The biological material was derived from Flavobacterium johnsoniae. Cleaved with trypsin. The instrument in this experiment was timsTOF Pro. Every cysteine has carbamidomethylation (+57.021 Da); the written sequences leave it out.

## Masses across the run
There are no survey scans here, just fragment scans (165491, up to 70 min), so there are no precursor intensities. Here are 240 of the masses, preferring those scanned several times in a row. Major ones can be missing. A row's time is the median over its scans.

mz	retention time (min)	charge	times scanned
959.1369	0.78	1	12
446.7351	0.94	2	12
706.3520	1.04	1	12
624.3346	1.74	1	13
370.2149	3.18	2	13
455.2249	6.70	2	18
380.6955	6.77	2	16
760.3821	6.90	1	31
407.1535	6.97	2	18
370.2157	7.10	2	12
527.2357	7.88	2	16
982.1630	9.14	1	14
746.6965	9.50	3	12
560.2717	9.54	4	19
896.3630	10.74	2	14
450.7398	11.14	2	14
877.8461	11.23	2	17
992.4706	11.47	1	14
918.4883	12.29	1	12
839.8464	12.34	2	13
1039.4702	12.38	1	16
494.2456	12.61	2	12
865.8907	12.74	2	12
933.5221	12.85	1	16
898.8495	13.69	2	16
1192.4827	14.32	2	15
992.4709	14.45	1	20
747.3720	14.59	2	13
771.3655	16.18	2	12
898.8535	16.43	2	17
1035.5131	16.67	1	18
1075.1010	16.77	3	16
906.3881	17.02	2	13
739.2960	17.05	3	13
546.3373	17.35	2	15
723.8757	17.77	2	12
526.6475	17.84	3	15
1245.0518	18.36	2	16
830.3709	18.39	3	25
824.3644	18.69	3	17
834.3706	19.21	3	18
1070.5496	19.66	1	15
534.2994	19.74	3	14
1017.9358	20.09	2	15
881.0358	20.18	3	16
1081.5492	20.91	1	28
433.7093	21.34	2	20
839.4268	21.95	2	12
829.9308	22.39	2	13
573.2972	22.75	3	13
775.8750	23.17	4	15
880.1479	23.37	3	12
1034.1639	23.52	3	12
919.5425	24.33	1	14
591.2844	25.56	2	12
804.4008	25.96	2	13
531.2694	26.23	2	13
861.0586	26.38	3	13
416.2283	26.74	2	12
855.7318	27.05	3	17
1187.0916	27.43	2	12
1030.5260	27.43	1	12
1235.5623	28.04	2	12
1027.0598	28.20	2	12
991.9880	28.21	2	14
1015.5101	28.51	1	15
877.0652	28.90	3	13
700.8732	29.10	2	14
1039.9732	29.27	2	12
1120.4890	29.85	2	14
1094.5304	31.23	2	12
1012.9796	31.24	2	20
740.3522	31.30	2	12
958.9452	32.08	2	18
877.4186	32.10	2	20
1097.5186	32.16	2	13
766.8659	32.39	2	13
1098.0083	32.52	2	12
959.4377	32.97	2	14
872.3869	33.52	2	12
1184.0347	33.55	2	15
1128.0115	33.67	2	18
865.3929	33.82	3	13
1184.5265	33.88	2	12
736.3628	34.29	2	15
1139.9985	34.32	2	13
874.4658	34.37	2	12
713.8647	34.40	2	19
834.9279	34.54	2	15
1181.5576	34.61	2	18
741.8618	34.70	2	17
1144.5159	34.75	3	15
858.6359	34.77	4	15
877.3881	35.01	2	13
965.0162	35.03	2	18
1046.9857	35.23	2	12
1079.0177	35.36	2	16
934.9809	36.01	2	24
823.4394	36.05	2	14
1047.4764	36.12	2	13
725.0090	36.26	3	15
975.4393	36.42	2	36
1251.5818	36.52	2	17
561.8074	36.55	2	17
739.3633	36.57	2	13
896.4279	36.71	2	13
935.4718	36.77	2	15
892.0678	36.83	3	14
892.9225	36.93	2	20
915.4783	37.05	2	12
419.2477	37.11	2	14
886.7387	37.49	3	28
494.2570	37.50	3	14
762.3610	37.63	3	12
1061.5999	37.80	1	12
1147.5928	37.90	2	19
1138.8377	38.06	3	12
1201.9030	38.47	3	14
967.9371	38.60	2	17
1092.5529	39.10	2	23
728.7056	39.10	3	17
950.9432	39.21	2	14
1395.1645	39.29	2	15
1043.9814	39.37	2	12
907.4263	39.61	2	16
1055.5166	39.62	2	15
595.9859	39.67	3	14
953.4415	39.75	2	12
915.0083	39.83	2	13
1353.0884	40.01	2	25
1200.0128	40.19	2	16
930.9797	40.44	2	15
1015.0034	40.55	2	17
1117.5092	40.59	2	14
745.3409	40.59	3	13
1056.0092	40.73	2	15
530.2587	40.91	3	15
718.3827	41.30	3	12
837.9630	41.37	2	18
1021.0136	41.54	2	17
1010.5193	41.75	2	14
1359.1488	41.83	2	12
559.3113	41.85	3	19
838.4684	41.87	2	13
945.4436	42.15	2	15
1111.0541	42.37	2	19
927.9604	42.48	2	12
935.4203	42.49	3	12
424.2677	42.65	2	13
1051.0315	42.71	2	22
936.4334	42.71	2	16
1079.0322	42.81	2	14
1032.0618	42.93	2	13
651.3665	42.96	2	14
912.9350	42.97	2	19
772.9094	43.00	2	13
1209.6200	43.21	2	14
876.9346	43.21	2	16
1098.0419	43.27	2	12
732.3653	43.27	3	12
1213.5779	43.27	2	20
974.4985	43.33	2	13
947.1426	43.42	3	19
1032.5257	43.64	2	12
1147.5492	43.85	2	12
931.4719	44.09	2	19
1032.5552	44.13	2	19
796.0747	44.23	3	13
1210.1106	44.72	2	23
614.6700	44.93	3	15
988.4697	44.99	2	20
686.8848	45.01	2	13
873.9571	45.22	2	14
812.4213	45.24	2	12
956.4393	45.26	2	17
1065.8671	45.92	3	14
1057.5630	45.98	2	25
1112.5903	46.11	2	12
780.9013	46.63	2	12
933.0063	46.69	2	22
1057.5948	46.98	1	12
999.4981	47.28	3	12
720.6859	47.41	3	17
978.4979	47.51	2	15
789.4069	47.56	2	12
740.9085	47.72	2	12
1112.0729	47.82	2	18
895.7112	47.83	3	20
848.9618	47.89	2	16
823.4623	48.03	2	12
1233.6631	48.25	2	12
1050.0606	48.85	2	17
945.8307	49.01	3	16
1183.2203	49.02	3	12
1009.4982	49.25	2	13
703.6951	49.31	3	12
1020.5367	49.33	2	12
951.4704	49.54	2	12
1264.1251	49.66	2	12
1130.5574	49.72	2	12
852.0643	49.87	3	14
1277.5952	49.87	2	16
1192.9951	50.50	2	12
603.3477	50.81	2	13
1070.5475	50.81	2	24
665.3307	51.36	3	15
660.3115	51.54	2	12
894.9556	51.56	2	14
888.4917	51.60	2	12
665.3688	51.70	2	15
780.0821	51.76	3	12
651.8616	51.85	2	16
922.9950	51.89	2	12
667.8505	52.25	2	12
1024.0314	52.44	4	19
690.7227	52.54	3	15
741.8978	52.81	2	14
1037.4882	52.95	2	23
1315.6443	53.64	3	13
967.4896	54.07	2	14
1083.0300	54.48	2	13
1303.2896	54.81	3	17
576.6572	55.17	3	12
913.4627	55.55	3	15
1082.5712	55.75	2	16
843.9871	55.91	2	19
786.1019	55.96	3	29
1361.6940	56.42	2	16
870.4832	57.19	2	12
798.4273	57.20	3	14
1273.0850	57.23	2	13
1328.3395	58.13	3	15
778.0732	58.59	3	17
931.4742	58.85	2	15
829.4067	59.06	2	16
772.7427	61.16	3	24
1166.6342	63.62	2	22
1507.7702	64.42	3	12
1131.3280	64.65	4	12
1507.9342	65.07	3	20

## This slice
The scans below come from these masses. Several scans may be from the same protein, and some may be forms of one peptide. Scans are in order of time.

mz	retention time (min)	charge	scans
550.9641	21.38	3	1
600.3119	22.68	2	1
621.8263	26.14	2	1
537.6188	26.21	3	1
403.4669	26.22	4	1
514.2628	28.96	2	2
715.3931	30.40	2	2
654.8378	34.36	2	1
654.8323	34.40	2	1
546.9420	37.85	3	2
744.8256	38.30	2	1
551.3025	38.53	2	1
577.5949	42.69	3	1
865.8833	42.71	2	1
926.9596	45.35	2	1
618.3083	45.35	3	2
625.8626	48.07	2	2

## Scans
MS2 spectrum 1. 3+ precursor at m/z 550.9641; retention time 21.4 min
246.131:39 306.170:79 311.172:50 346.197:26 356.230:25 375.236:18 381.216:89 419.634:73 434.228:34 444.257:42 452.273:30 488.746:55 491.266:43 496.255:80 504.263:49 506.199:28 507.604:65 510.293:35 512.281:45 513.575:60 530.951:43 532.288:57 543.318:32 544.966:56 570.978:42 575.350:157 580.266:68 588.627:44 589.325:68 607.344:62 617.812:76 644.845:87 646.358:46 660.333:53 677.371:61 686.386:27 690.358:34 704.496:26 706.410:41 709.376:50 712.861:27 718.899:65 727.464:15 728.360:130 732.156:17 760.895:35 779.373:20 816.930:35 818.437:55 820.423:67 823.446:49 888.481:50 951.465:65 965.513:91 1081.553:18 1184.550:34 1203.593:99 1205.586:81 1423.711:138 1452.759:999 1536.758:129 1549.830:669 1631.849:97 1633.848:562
Best candidate: TPPRHPFNETVLSR (prob. 0.99)
Ion assignments:
  375.24 y(3)+
  544.97 parent-H2O+++
  575.35 y(5)+
  589.33 b(5)+
  686.39 b(6)+
  818.44 y(7)+
  965.51 y(8)+
  1452.76 y(12)+
  1549.83 y(13)+

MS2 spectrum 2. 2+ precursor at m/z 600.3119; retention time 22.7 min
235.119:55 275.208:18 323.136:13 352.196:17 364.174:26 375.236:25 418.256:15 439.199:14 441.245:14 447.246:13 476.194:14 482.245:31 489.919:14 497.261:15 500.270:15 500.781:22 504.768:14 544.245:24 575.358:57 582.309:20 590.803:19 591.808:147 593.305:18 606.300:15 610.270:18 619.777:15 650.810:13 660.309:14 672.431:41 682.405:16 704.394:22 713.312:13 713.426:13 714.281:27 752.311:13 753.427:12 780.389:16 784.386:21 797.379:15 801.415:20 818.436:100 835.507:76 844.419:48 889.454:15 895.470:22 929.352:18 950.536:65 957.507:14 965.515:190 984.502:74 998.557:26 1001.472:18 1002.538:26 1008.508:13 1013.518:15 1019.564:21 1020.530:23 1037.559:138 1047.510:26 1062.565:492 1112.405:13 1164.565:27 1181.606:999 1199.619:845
Compared with scan 1, the neutral mass is about 451.26 Da lighter. Shared peaks include that scan's y(3)+, y(5)+, y(7)+ and y(8)+. Shifted by that mass: that scan's b(6)+ to 235.12 (b(2)+ here).
Best candidate: HPFNETVLSR (prob. 0.99)
Ion assignments:
  235.12 b(2)+
  364.17 b(3)-H2O+
  375.24 y(3)+
  575.36 y(5)+
  591.81 parent-NH3++
  704.39 y(6)+
  801.42 y(7)-NH3+
  818.44 y(7)+
  965.52 y(8)+
  1062.57 y(9)+
  1199.62 parent+

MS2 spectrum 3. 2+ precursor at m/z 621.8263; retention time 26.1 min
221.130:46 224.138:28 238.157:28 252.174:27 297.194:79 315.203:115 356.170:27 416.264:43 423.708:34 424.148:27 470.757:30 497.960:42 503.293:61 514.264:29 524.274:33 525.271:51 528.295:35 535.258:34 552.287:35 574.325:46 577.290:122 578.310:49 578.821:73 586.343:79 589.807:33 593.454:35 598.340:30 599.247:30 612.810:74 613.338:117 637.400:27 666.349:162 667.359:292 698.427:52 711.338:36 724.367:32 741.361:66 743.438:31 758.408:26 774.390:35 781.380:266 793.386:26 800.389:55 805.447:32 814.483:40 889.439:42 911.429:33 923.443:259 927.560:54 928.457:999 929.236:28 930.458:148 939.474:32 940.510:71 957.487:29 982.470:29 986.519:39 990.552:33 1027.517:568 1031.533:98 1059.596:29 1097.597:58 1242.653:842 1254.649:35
Best candidate: SKVFDYSLQR (prob. 0.99)
Ion assignments:
  297.19 b(3)-H2O+
  315.20 b(3)+
  416.26 y(3)+
  503.29 y(4)+
  514.26 y(8)++
  577.29 b(5)+
  578.31 y(9)++
  612.81 parent-H2O++
  666.35 y(5)+
  781.38 y(6)+
  911.43 y(7)-NH3+
  923.44 b(8)-NH3+
  928.46 y(7)+
  1027.52 y(8)+
  1242.65 parent+

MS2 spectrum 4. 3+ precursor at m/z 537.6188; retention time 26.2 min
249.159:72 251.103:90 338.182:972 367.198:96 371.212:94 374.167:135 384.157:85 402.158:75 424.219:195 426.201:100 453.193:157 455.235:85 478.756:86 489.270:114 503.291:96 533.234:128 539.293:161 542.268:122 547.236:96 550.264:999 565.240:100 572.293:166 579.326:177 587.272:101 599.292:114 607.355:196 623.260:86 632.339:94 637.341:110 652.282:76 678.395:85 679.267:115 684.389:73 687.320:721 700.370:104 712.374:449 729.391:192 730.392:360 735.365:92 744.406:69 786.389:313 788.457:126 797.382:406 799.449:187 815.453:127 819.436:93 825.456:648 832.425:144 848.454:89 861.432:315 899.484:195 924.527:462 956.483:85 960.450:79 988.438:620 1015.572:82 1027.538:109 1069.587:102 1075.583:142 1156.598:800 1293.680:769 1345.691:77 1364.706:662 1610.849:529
Best candidate: FVAHSGLIVHPDYR (prob. 0.99)
Ion assignments:
  338.18 y(2)+
  455.24 b(4)+
  533.23 y(4)-NH3+
  542.27 b(5)+
  550.26 y(4)+
  599.29 b(6)+
  637.34 b(12)++
  687.32 y(5)+
  712.37 b(7)+
  786.39 y(6)+
  825.46 b(8)+
  899.48 y(7)+
  924.53 b(9)+
  1069.59 y(9)+
  1156.60 y(10)+
  1293.68 y(11)+
  1364.71 y(12)+
  1610.85 parent+

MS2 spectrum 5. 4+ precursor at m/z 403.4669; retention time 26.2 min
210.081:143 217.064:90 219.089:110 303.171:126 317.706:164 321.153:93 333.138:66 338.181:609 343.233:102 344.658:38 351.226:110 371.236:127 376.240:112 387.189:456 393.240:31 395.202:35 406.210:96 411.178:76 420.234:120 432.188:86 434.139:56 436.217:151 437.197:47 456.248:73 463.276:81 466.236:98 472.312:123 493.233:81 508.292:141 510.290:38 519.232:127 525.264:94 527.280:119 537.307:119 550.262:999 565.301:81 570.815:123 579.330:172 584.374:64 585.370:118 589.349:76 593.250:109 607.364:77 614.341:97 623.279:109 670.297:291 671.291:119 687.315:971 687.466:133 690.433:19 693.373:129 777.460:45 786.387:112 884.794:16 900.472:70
Same neutral mass as scan 4, in a different charge state and at about the same time. Recurring here: that scan's y(2)+, y(4)+, y(5)+ and y(6)+.
Best candidate: FVAHSGLIVHPDYR (prob. 0.90)
Ion assignments:
  321.15 y(2)-NH3+
  338.18 y(2)+
  395.20 int VAHS
  550.26 y(4)+
  570.82 b(11)-H2O++
  670.30 y(5)-NH3+
  687.32 y(5)+
  786.39 y(6)+

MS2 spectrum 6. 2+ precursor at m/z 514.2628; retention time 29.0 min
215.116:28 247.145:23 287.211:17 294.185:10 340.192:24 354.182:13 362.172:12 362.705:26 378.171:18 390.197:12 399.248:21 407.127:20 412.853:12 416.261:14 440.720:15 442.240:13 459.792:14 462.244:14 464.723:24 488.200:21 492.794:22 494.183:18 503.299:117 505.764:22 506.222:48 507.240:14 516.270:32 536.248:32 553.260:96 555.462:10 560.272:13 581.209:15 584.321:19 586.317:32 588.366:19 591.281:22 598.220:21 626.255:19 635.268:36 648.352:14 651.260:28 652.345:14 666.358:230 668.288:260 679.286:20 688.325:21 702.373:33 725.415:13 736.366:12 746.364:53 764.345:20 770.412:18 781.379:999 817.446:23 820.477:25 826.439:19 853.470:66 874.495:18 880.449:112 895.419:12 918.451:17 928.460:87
Against scan 3, this peptide measures about 215.13 Da lighter. The peaks in common include that scan's y(3)+, y(4)+, y(5)+, y(6)+ and y(7)+. Moved by the same mass: scan 3's b(5)+ to 362.17 (b(3)+ here).
Best candidate: VFDYSLQR (prob. 0.85)
Ion assignments:
  247.15 b(2)+
  362.17 b(3)+
  416.26 y(3)+
  464.72 y(7)++
  503.30 y(4)+
  648.35 y(5)-H2O+
  666.36 y(5)+
  764.35 y(6)-NH3+
  781.38 y(6)+
  928.46 y(7)+

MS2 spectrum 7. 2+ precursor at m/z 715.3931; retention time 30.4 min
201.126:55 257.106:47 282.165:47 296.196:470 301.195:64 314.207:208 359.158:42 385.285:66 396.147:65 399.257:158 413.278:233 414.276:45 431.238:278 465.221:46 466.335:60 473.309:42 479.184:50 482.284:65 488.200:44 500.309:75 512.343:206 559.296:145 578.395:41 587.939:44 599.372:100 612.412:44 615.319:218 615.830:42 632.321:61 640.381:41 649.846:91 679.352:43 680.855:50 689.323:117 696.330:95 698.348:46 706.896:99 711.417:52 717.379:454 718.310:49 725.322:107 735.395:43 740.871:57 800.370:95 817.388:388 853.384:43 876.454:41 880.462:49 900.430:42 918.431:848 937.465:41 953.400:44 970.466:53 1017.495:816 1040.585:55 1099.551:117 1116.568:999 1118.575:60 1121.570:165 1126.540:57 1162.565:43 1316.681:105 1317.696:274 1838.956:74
Best candidate: ISIVVTQEEHFK (prob. 0.99)
Ion assignments:
  201.13 b(2)+
  296.20 b(3)-H2O+
  314.21 b(3)+
  359.16 int TQE
  399.26 int SIVV
  413.28 b(4)+
  431.24 y(3)+
  488.20 int TQEE
  512.34 b(5)+
  615.32 y(10)++
  649.85 y(11)-H2O++
  689.32 y(5)+
  817.39 y(6)+
  900.43 y(7)-H2O+
  918.43 y(7)+
  1017.50 y(8)+
  1099.55 y(9)-NH3+
  1116.57 y(9)+
  1118.58 b(10)-H2O+
  1316.68 y(11)+

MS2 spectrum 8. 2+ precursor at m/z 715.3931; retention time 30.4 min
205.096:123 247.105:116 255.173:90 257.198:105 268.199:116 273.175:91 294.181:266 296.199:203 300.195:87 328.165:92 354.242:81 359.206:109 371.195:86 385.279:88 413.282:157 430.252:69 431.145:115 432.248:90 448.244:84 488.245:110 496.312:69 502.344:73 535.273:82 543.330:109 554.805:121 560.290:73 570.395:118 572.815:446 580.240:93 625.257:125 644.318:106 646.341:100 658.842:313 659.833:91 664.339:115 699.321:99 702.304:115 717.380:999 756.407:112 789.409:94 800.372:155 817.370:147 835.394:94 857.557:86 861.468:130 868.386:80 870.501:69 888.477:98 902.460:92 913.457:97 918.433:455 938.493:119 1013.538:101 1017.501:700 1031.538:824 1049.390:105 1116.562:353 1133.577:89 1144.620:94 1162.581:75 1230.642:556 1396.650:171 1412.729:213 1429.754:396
The same precursor as scan 7 and at about the same time. Shared peaks include that scan's b(4)+, y(6)+, y(7)+, y(8)+ and y(9)+.
Best candidate: ISIVVTQEEHFK (prob. 0.99)
Ion assignments:
  294.18 y(2)+
  296.20 b(3)-H2O+
  385.28 a(4)+
  413.28 b(4)+
  560.29 y(4)+
  658.84 y(11)++
  800.37 y(6)-NH3+
  817.37 y(6)+
  870.50 b(8)+
  918.43 y(7)+
  1017.50 y(8)+
  1116.56 y(9)+

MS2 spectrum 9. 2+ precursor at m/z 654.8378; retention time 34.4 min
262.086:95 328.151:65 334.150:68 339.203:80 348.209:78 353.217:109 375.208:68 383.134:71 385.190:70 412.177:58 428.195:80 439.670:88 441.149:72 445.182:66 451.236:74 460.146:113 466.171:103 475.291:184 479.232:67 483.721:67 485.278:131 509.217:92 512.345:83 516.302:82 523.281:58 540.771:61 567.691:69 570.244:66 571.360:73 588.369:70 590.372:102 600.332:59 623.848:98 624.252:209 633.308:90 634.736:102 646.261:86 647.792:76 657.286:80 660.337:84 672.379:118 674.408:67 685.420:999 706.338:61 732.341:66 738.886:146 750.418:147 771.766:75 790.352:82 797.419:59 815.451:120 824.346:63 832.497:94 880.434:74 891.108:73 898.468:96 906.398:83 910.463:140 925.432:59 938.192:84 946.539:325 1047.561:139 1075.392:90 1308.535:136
Best candidate: TCTNFPILQSK (prob. 0.99)
Ion assignments:
  262.09 b(2)+
  460.15 b(4)-NH3+
  475.29 y(4)+
  588.37 y(5)+
  624.25 b(5)+
  685.42 y(6)+
  815.45 y(7)-NH3+
  832.50 y(7)+
  946.54 y(8)+

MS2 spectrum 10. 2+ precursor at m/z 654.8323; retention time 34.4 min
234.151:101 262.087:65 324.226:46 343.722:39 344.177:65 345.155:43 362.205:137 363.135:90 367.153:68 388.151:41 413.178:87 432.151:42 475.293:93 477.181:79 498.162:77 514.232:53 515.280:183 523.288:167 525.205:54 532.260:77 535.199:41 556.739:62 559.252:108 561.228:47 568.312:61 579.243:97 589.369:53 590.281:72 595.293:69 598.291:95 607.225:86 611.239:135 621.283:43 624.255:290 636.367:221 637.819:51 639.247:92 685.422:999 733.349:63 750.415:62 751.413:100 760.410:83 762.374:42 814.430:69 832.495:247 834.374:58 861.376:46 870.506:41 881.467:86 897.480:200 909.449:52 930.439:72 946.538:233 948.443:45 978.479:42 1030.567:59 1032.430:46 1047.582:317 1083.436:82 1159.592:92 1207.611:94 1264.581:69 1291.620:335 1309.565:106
The same precursor as scan 9 and at about the same time. Shared peaks include scan 9's b(2)+, b(5)+, y(4)+, y(6)+, y(7)+ and y(8)+.
Best candidate: TCTNFPILQSK (prob. 0.99)
Ion assignments:
  262.09 b(2)+
  362.21 y(3)+
  363.14 b(3)+
  475.29 y(4)+
  477.18 b(4)+
  515.28 y(9)-H2O++
  607.23 b(5)-NH3+
  624.26 b(5)+
  685.42 y(6)+
  832.50 y(7)+
  834.37 b(7)+
  930.44 b(8)-NH3+
  946.54 y(8)+
  1030.57 y(9)-NH3+
  1047.58 y(9)+
  1207.61 y(10)+

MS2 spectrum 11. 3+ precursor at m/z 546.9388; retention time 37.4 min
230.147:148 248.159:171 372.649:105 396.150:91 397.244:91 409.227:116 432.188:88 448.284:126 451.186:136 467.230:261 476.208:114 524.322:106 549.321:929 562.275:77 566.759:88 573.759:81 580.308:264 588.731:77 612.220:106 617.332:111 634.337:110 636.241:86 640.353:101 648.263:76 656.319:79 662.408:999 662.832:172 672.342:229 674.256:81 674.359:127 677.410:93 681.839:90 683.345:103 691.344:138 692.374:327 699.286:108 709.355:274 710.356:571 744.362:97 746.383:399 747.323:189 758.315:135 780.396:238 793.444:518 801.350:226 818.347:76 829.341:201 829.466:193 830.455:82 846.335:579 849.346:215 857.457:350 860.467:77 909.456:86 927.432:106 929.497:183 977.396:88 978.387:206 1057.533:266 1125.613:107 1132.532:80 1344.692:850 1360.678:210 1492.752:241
Best candidate: FMEHETAMLTSLTK (prob. 0.99)
Ion assignments:
  230.15 y(2)-H2O+
  248.16 y(2)+
  396.15 int EHE
  448.28 y(4)+
  549.32 y(5)+
  662.41 y(6)+
  672.34 y(12)-NH3++
  674.26 b(5)+
  793.44 y(7)+
  818.35 a(7)+
  846.34 b(7)+
  977.40 b(8)+
  1360.68 y(12)+

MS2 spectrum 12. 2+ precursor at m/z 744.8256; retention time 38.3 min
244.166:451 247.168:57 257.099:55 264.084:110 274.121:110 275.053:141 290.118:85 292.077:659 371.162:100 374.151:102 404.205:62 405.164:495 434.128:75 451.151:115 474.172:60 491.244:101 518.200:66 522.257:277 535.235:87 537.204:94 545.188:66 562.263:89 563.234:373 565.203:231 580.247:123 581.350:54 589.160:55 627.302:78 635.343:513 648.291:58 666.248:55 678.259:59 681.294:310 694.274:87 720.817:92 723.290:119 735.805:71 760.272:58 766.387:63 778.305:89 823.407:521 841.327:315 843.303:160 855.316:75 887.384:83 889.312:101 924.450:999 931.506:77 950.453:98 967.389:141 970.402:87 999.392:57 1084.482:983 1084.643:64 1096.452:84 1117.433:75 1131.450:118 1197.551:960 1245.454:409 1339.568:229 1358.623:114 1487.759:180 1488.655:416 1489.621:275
Best candidate: MCLCTGMLYDPK (prob. 0.99)
Ion assignments:
  244.17 y(2)+
  264.08 a(2)+
  274.12 int CL
  290.12 int TGM
  292.08 b(2)+
  405.16 b(3)+
  522.26 y(4)+
  565.20 b(4)+
  635.34 y(5)+
  666.25 b(5)+
  735.81 parent-H2O++
  766.39 y(6)+
  823.41 y(7)+
  924.45 y(8)+
  967.39 b(8)+
  1084.48 y(9)+
  1197.55 y(10)+
  1245.45 b(10)+
  1339.57 y(11)-H2O+

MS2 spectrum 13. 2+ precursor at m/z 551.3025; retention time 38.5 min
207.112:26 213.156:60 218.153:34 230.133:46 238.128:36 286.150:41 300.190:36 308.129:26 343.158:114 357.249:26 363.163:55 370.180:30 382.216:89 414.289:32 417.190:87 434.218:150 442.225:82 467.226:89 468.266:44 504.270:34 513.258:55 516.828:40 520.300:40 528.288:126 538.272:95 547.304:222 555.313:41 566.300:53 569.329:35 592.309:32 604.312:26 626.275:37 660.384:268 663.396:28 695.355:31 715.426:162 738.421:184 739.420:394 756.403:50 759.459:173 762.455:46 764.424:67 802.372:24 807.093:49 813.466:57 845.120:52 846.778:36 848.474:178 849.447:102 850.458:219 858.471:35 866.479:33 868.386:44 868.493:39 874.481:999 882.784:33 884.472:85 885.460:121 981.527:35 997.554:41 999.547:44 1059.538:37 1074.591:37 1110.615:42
Best candidate: NIDVILMQR (prob. 0.90)
Ion assignments:
  286.15 y(2)-NH3+
  343.16 b(3)+
  417.19 y(3)-NH3+
  434.22 y(3)+
  442.23 b(4)+
  547.30 y(4)+
  555.31 b(5)+
  660.38 y(5)+
  759.46 y(6)+
  874.48 y(7)+

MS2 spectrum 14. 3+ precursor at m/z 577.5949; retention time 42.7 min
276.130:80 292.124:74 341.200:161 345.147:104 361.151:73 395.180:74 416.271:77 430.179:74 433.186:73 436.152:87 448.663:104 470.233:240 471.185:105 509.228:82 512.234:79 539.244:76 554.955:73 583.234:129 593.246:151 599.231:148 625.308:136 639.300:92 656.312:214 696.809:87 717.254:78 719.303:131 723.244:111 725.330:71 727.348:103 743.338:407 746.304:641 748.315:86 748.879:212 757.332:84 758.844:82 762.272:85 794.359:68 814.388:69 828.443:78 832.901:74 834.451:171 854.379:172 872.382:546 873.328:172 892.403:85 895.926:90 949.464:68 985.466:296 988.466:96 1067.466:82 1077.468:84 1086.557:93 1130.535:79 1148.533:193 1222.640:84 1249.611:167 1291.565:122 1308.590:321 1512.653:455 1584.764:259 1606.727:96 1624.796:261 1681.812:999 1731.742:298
Best candidate: FAGFCYIESWEHGK (prob. 0.99)
Ion assignments:
  276.13 b(3)+
  470.23 y(4)+
  583.23 b(5)+
  639.30 y(5)-NH3+
  656.31 y(5)+
  719.30 y(11)-H2O++
  725.33 y(6)-H2O+
  743.34 y(6)+
  746.30 b(6)+
  748.32 y(12)-NH3++
  854.38 y(7)-H2O+
  872.38 y(7)+
  985.47 y(8)+
  1130.54 y(9)-H2O+
  1148.53 y(9)+
  1291.57 y(10)-NH3+
  1308.59 y(10)+
  1512.65 y(12)+

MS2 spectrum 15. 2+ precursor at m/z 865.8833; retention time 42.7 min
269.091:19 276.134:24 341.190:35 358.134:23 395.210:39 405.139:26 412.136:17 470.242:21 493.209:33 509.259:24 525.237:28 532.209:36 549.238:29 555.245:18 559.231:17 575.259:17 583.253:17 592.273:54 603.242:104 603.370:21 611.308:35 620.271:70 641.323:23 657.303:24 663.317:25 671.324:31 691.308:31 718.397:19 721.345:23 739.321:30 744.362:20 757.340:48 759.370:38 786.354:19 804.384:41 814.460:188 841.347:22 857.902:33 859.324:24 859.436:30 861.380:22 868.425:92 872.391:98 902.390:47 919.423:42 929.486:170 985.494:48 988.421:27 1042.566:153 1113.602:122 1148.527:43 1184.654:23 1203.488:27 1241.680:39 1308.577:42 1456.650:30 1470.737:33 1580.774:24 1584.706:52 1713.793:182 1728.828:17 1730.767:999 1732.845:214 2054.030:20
The same neutral mass as scan 14, in a different charge state and at about the same time. Shared peaks include scan 14's b(3)+, y(4)+, y(7)+, y(9)+ and y(10)+.
Best candidate: FAGFCYIESWEHGK (prob. 0.90)
Ion assignments:
  276.13 b(3)+
  341.19 y(3)+
  470.24 y(4)+
  872.39 y(7)+
  988.42 b(8)+
  1148.53 y(9)+
  1308.58 y(10)+
  1730.77 parent+

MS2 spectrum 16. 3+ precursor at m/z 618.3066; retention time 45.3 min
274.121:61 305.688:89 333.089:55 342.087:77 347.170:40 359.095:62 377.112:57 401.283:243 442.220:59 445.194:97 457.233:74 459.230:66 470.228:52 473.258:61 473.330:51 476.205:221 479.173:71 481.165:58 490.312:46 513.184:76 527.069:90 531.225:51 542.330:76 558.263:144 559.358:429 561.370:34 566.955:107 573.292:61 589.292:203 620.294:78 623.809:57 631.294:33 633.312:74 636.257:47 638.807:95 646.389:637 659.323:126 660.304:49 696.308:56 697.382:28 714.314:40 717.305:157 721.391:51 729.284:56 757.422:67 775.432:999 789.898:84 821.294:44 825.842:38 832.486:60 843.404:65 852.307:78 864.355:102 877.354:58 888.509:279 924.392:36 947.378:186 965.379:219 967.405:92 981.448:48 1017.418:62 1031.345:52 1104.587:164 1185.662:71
Best candidate: FAQEICDTIESSALLR (prob. 0.99)
Ion assignments:
  274.12 int IC
  347.17 b(3)+
  377.11 int CDT
  401.28 y(3)+
  476.21 b(4)+
  531.23 int QEIC
  542.33 y(5)-NH3+
  559.36 y(5)+
  589.29 b(5)+
  623.81 y(11)-H2O++
  646.39 y(6)+
  757.42 y(7)-H2O+
  775.43 y(7)+
  864.36 b(7)+
  888.51 y(8)+
  947.38 b(8)-H2O+
  1104.59 y(10)+

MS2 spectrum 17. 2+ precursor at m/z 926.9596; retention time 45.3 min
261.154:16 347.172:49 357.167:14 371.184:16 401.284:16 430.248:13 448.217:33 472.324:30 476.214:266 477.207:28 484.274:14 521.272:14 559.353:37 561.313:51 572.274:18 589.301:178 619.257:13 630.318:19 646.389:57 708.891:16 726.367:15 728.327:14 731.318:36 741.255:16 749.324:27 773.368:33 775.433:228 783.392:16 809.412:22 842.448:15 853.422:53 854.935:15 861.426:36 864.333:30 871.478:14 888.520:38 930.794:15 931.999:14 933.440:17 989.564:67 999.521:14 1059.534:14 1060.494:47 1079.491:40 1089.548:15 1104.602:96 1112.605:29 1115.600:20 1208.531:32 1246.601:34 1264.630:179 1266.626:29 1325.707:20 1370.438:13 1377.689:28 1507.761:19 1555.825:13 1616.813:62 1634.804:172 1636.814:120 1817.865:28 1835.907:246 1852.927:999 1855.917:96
The same neutral mass as scan 16, at another charge and at about the same time. The peaks in common include scan 16's b(4)+, b(5)+, y(3)+, y(5)+, y(6)+, y(7)+, y(8)+ and y(10)+.
Best candidate: FAQEICDTIESSALLR (prob. 0.99)
Ion assignments:
  347.17 b(3)+
  401.28 y(3)+
  448.22 a(4)+
  472.32 y(4)+
  476.21 b(4)+
  559.35 y(5)+
  572.27 b(5)-NH3+
  589.30 b(5)+
  646.39 y(6)+
  731.32 b(6)-H2O+
  749.32 b(6)+
  775.43 y(7)+
  853.42 y(15)++
  871.48 y(8)-NH3+
  888.52 y(8)+
  989.56 y(9)+
  1060.49 b(9)-H2O+
  1104.60 y(10)+
  1246.60 y(11)-H2O+
  1264.63 y(11)+
  1377.69 y(12)+
  1616.81 y(14)-H2O+
  1634.80 y(14)+

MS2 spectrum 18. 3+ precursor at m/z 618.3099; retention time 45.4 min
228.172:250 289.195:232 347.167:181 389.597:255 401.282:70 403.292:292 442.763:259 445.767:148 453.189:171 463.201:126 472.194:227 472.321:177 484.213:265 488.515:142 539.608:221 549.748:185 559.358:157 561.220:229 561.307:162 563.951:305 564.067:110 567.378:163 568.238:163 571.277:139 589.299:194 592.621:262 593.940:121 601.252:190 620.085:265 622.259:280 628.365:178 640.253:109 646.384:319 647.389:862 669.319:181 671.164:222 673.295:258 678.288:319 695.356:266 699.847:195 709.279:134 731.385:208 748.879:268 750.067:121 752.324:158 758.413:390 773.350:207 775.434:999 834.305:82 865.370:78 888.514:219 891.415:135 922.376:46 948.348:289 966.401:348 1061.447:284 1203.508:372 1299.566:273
Same neutral mass as scan 17, in a different charge state and at about the same time. Recurring here: scan 17's b(3)+, b(5)+, y(3)+, y(4)+, y(5)+, y(6)+, y(7)+ and y(8)+.
Best candidate: FAQEICDTIESSALLR (prob. 0.99)
Ion assignments:
  347.17 b(3)+
  401.28 y(3)+
  472.32 y(4)+
  559.36 y(5)+
  571.28 b(5)-H2O+
  589.30 b(5)+
  646.38 y(6)+
  758.41 y(7)-NH3+
  775.43 y(7)+
  888.51 y(8)+
  1061.45 b(9)-NH3+

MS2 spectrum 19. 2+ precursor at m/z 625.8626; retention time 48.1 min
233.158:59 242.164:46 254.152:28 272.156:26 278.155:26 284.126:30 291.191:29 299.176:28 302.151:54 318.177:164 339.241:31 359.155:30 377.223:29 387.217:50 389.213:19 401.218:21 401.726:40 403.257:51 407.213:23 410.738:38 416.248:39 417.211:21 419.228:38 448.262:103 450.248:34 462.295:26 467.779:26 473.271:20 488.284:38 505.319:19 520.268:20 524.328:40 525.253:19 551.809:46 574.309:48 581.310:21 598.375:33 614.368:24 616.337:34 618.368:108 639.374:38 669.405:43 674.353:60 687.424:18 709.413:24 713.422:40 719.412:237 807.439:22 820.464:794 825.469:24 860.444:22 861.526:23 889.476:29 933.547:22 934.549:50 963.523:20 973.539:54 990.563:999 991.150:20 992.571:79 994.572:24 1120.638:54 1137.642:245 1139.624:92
Best candidate: IFGITTGLAVMK (prob. 0.99)
Ion assignments:
  278.16 y(2)+
  377.22 y(3)+
  401.73 y(8)-H2O++
  410.74 y(8)++
  419.23 int FGIT
  448.26 y(4)+
  618.37 y(6)+
  719.41 y(7)+
  820.46 y(8)+
  933.55 y(9)+
  973.54 y(10)-NH3+
  990.56 y(10)+
  1137.64 y(11)+

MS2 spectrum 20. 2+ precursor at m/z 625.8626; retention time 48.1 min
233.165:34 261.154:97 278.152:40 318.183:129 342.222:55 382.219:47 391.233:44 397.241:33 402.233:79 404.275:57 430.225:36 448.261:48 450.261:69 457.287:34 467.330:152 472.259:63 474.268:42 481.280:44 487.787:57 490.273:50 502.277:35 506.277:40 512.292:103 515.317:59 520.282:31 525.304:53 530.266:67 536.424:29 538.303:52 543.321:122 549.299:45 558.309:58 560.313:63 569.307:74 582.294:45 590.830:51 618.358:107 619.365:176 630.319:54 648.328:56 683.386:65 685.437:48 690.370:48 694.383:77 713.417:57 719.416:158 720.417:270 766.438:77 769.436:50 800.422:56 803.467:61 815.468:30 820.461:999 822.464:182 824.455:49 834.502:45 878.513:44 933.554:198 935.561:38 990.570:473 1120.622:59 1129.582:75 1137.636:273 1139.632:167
The same precursor as scan 19 and at about the same time. Shared peaks include scan 19's y(2)+, y(4)+, y(6)+, y(7)+, y(8)+, y(9)+, y(10)+ and y(11)+.
Best candidate: IFGITTGLAVMK (prob. 0.99)
Ion assignments:
  233.17 a(2)+
  278.15 y(2)+
  318.18 b(3)+
  448.26 y(4)+
  560.31 y(11)-H2O++
  618.36 y(6)+
  690.37 b(7)+
  719.42 y(7)+
  803.47 b(8)+
  820.46 y(8)+
  933.55 y(9)+
  990.57 y(10)+
  1120.62 y(11)-NH3+
  1137.64 y(11)+

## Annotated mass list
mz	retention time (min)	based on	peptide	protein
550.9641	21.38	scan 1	TPPRHPFNETVLSR	N-acetyltransferase domain-containing protein (A5FEB1)
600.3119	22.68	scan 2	HPFNETVLSR	N-acetyltransferase domain-containing protein (A5FEB1)
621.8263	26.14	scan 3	SKVFDYSLQR	N-acetyltransferase domain-containing protein (A5FEB1)
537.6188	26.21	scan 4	FVAHSGLIVHPDYR	N-acetyltransferase domain-containing protein (A5FEB1)
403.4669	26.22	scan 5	FVAHSGLIVHPDYR	N-acetyltransferase domain-containing protein (A5FEB1)
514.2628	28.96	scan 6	VFDYSLQR	N-acetyltransferase domain-containing protein (A5FEB1)
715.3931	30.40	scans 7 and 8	ISIVVTQEEHFK	N-acetyltransferase domain-containing protein (A5FEB1)
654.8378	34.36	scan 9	TCTNFPILQSK	N-acetyltransferase domain-containing protein (A5FEB1)
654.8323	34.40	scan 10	TCTNFPILQSK	N-acetyltransferase domain-containing protein (A5FEB1)
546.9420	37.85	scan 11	FMEHETAMLTSLTK	LemA protein (A0A1M5H6I2)
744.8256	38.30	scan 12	MCLCTGMLYDPK	N-acetyltransferase domain-containing protein (A5FEB1)
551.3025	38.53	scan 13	NIDVILMQR	LemA protein (A0A1M5H6I2)
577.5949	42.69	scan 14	FAGFCYIESWEHGK	N-acetyltransferase domain-containing protein (A5FEB1)
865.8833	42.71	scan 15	FAGFCYIESWEHGK	N-acetyltransferase domain-containing protein (A5FEB1)
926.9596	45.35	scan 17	FAQEICDTIESSALLR	N-acetyltransferase domain-containing protein (A5FEB1)
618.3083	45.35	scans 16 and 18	FAQEICDTIESSALLR	N-acetyltransferase domain-containing protein (A5FEB1)
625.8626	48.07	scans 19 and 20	IFGITTGLAVMK	N-acetyltransferase domain-containing protein (A5FEB1)

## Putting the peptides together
- Scans 1, 2, 3, 4, 5, 6, 7, 8, 9, 10, 12, 14, 15, 16, 17, 18, 19 and 20: 11 peptides of N-acetyltransferase domain-containing protein (Fjoh_3436, A5FEB1). These scans cover residues 3-30, 60-87, 97-106, 112-123, 150-160, 164-175 and 180-193 of its 215 residues.
- Scans 11 and 13: 2 peptides of LemA protein (SAMN05444388_101721, A0A1M5H6I2). These scans cover residues 42-50 and 64-77 of its 187 residues.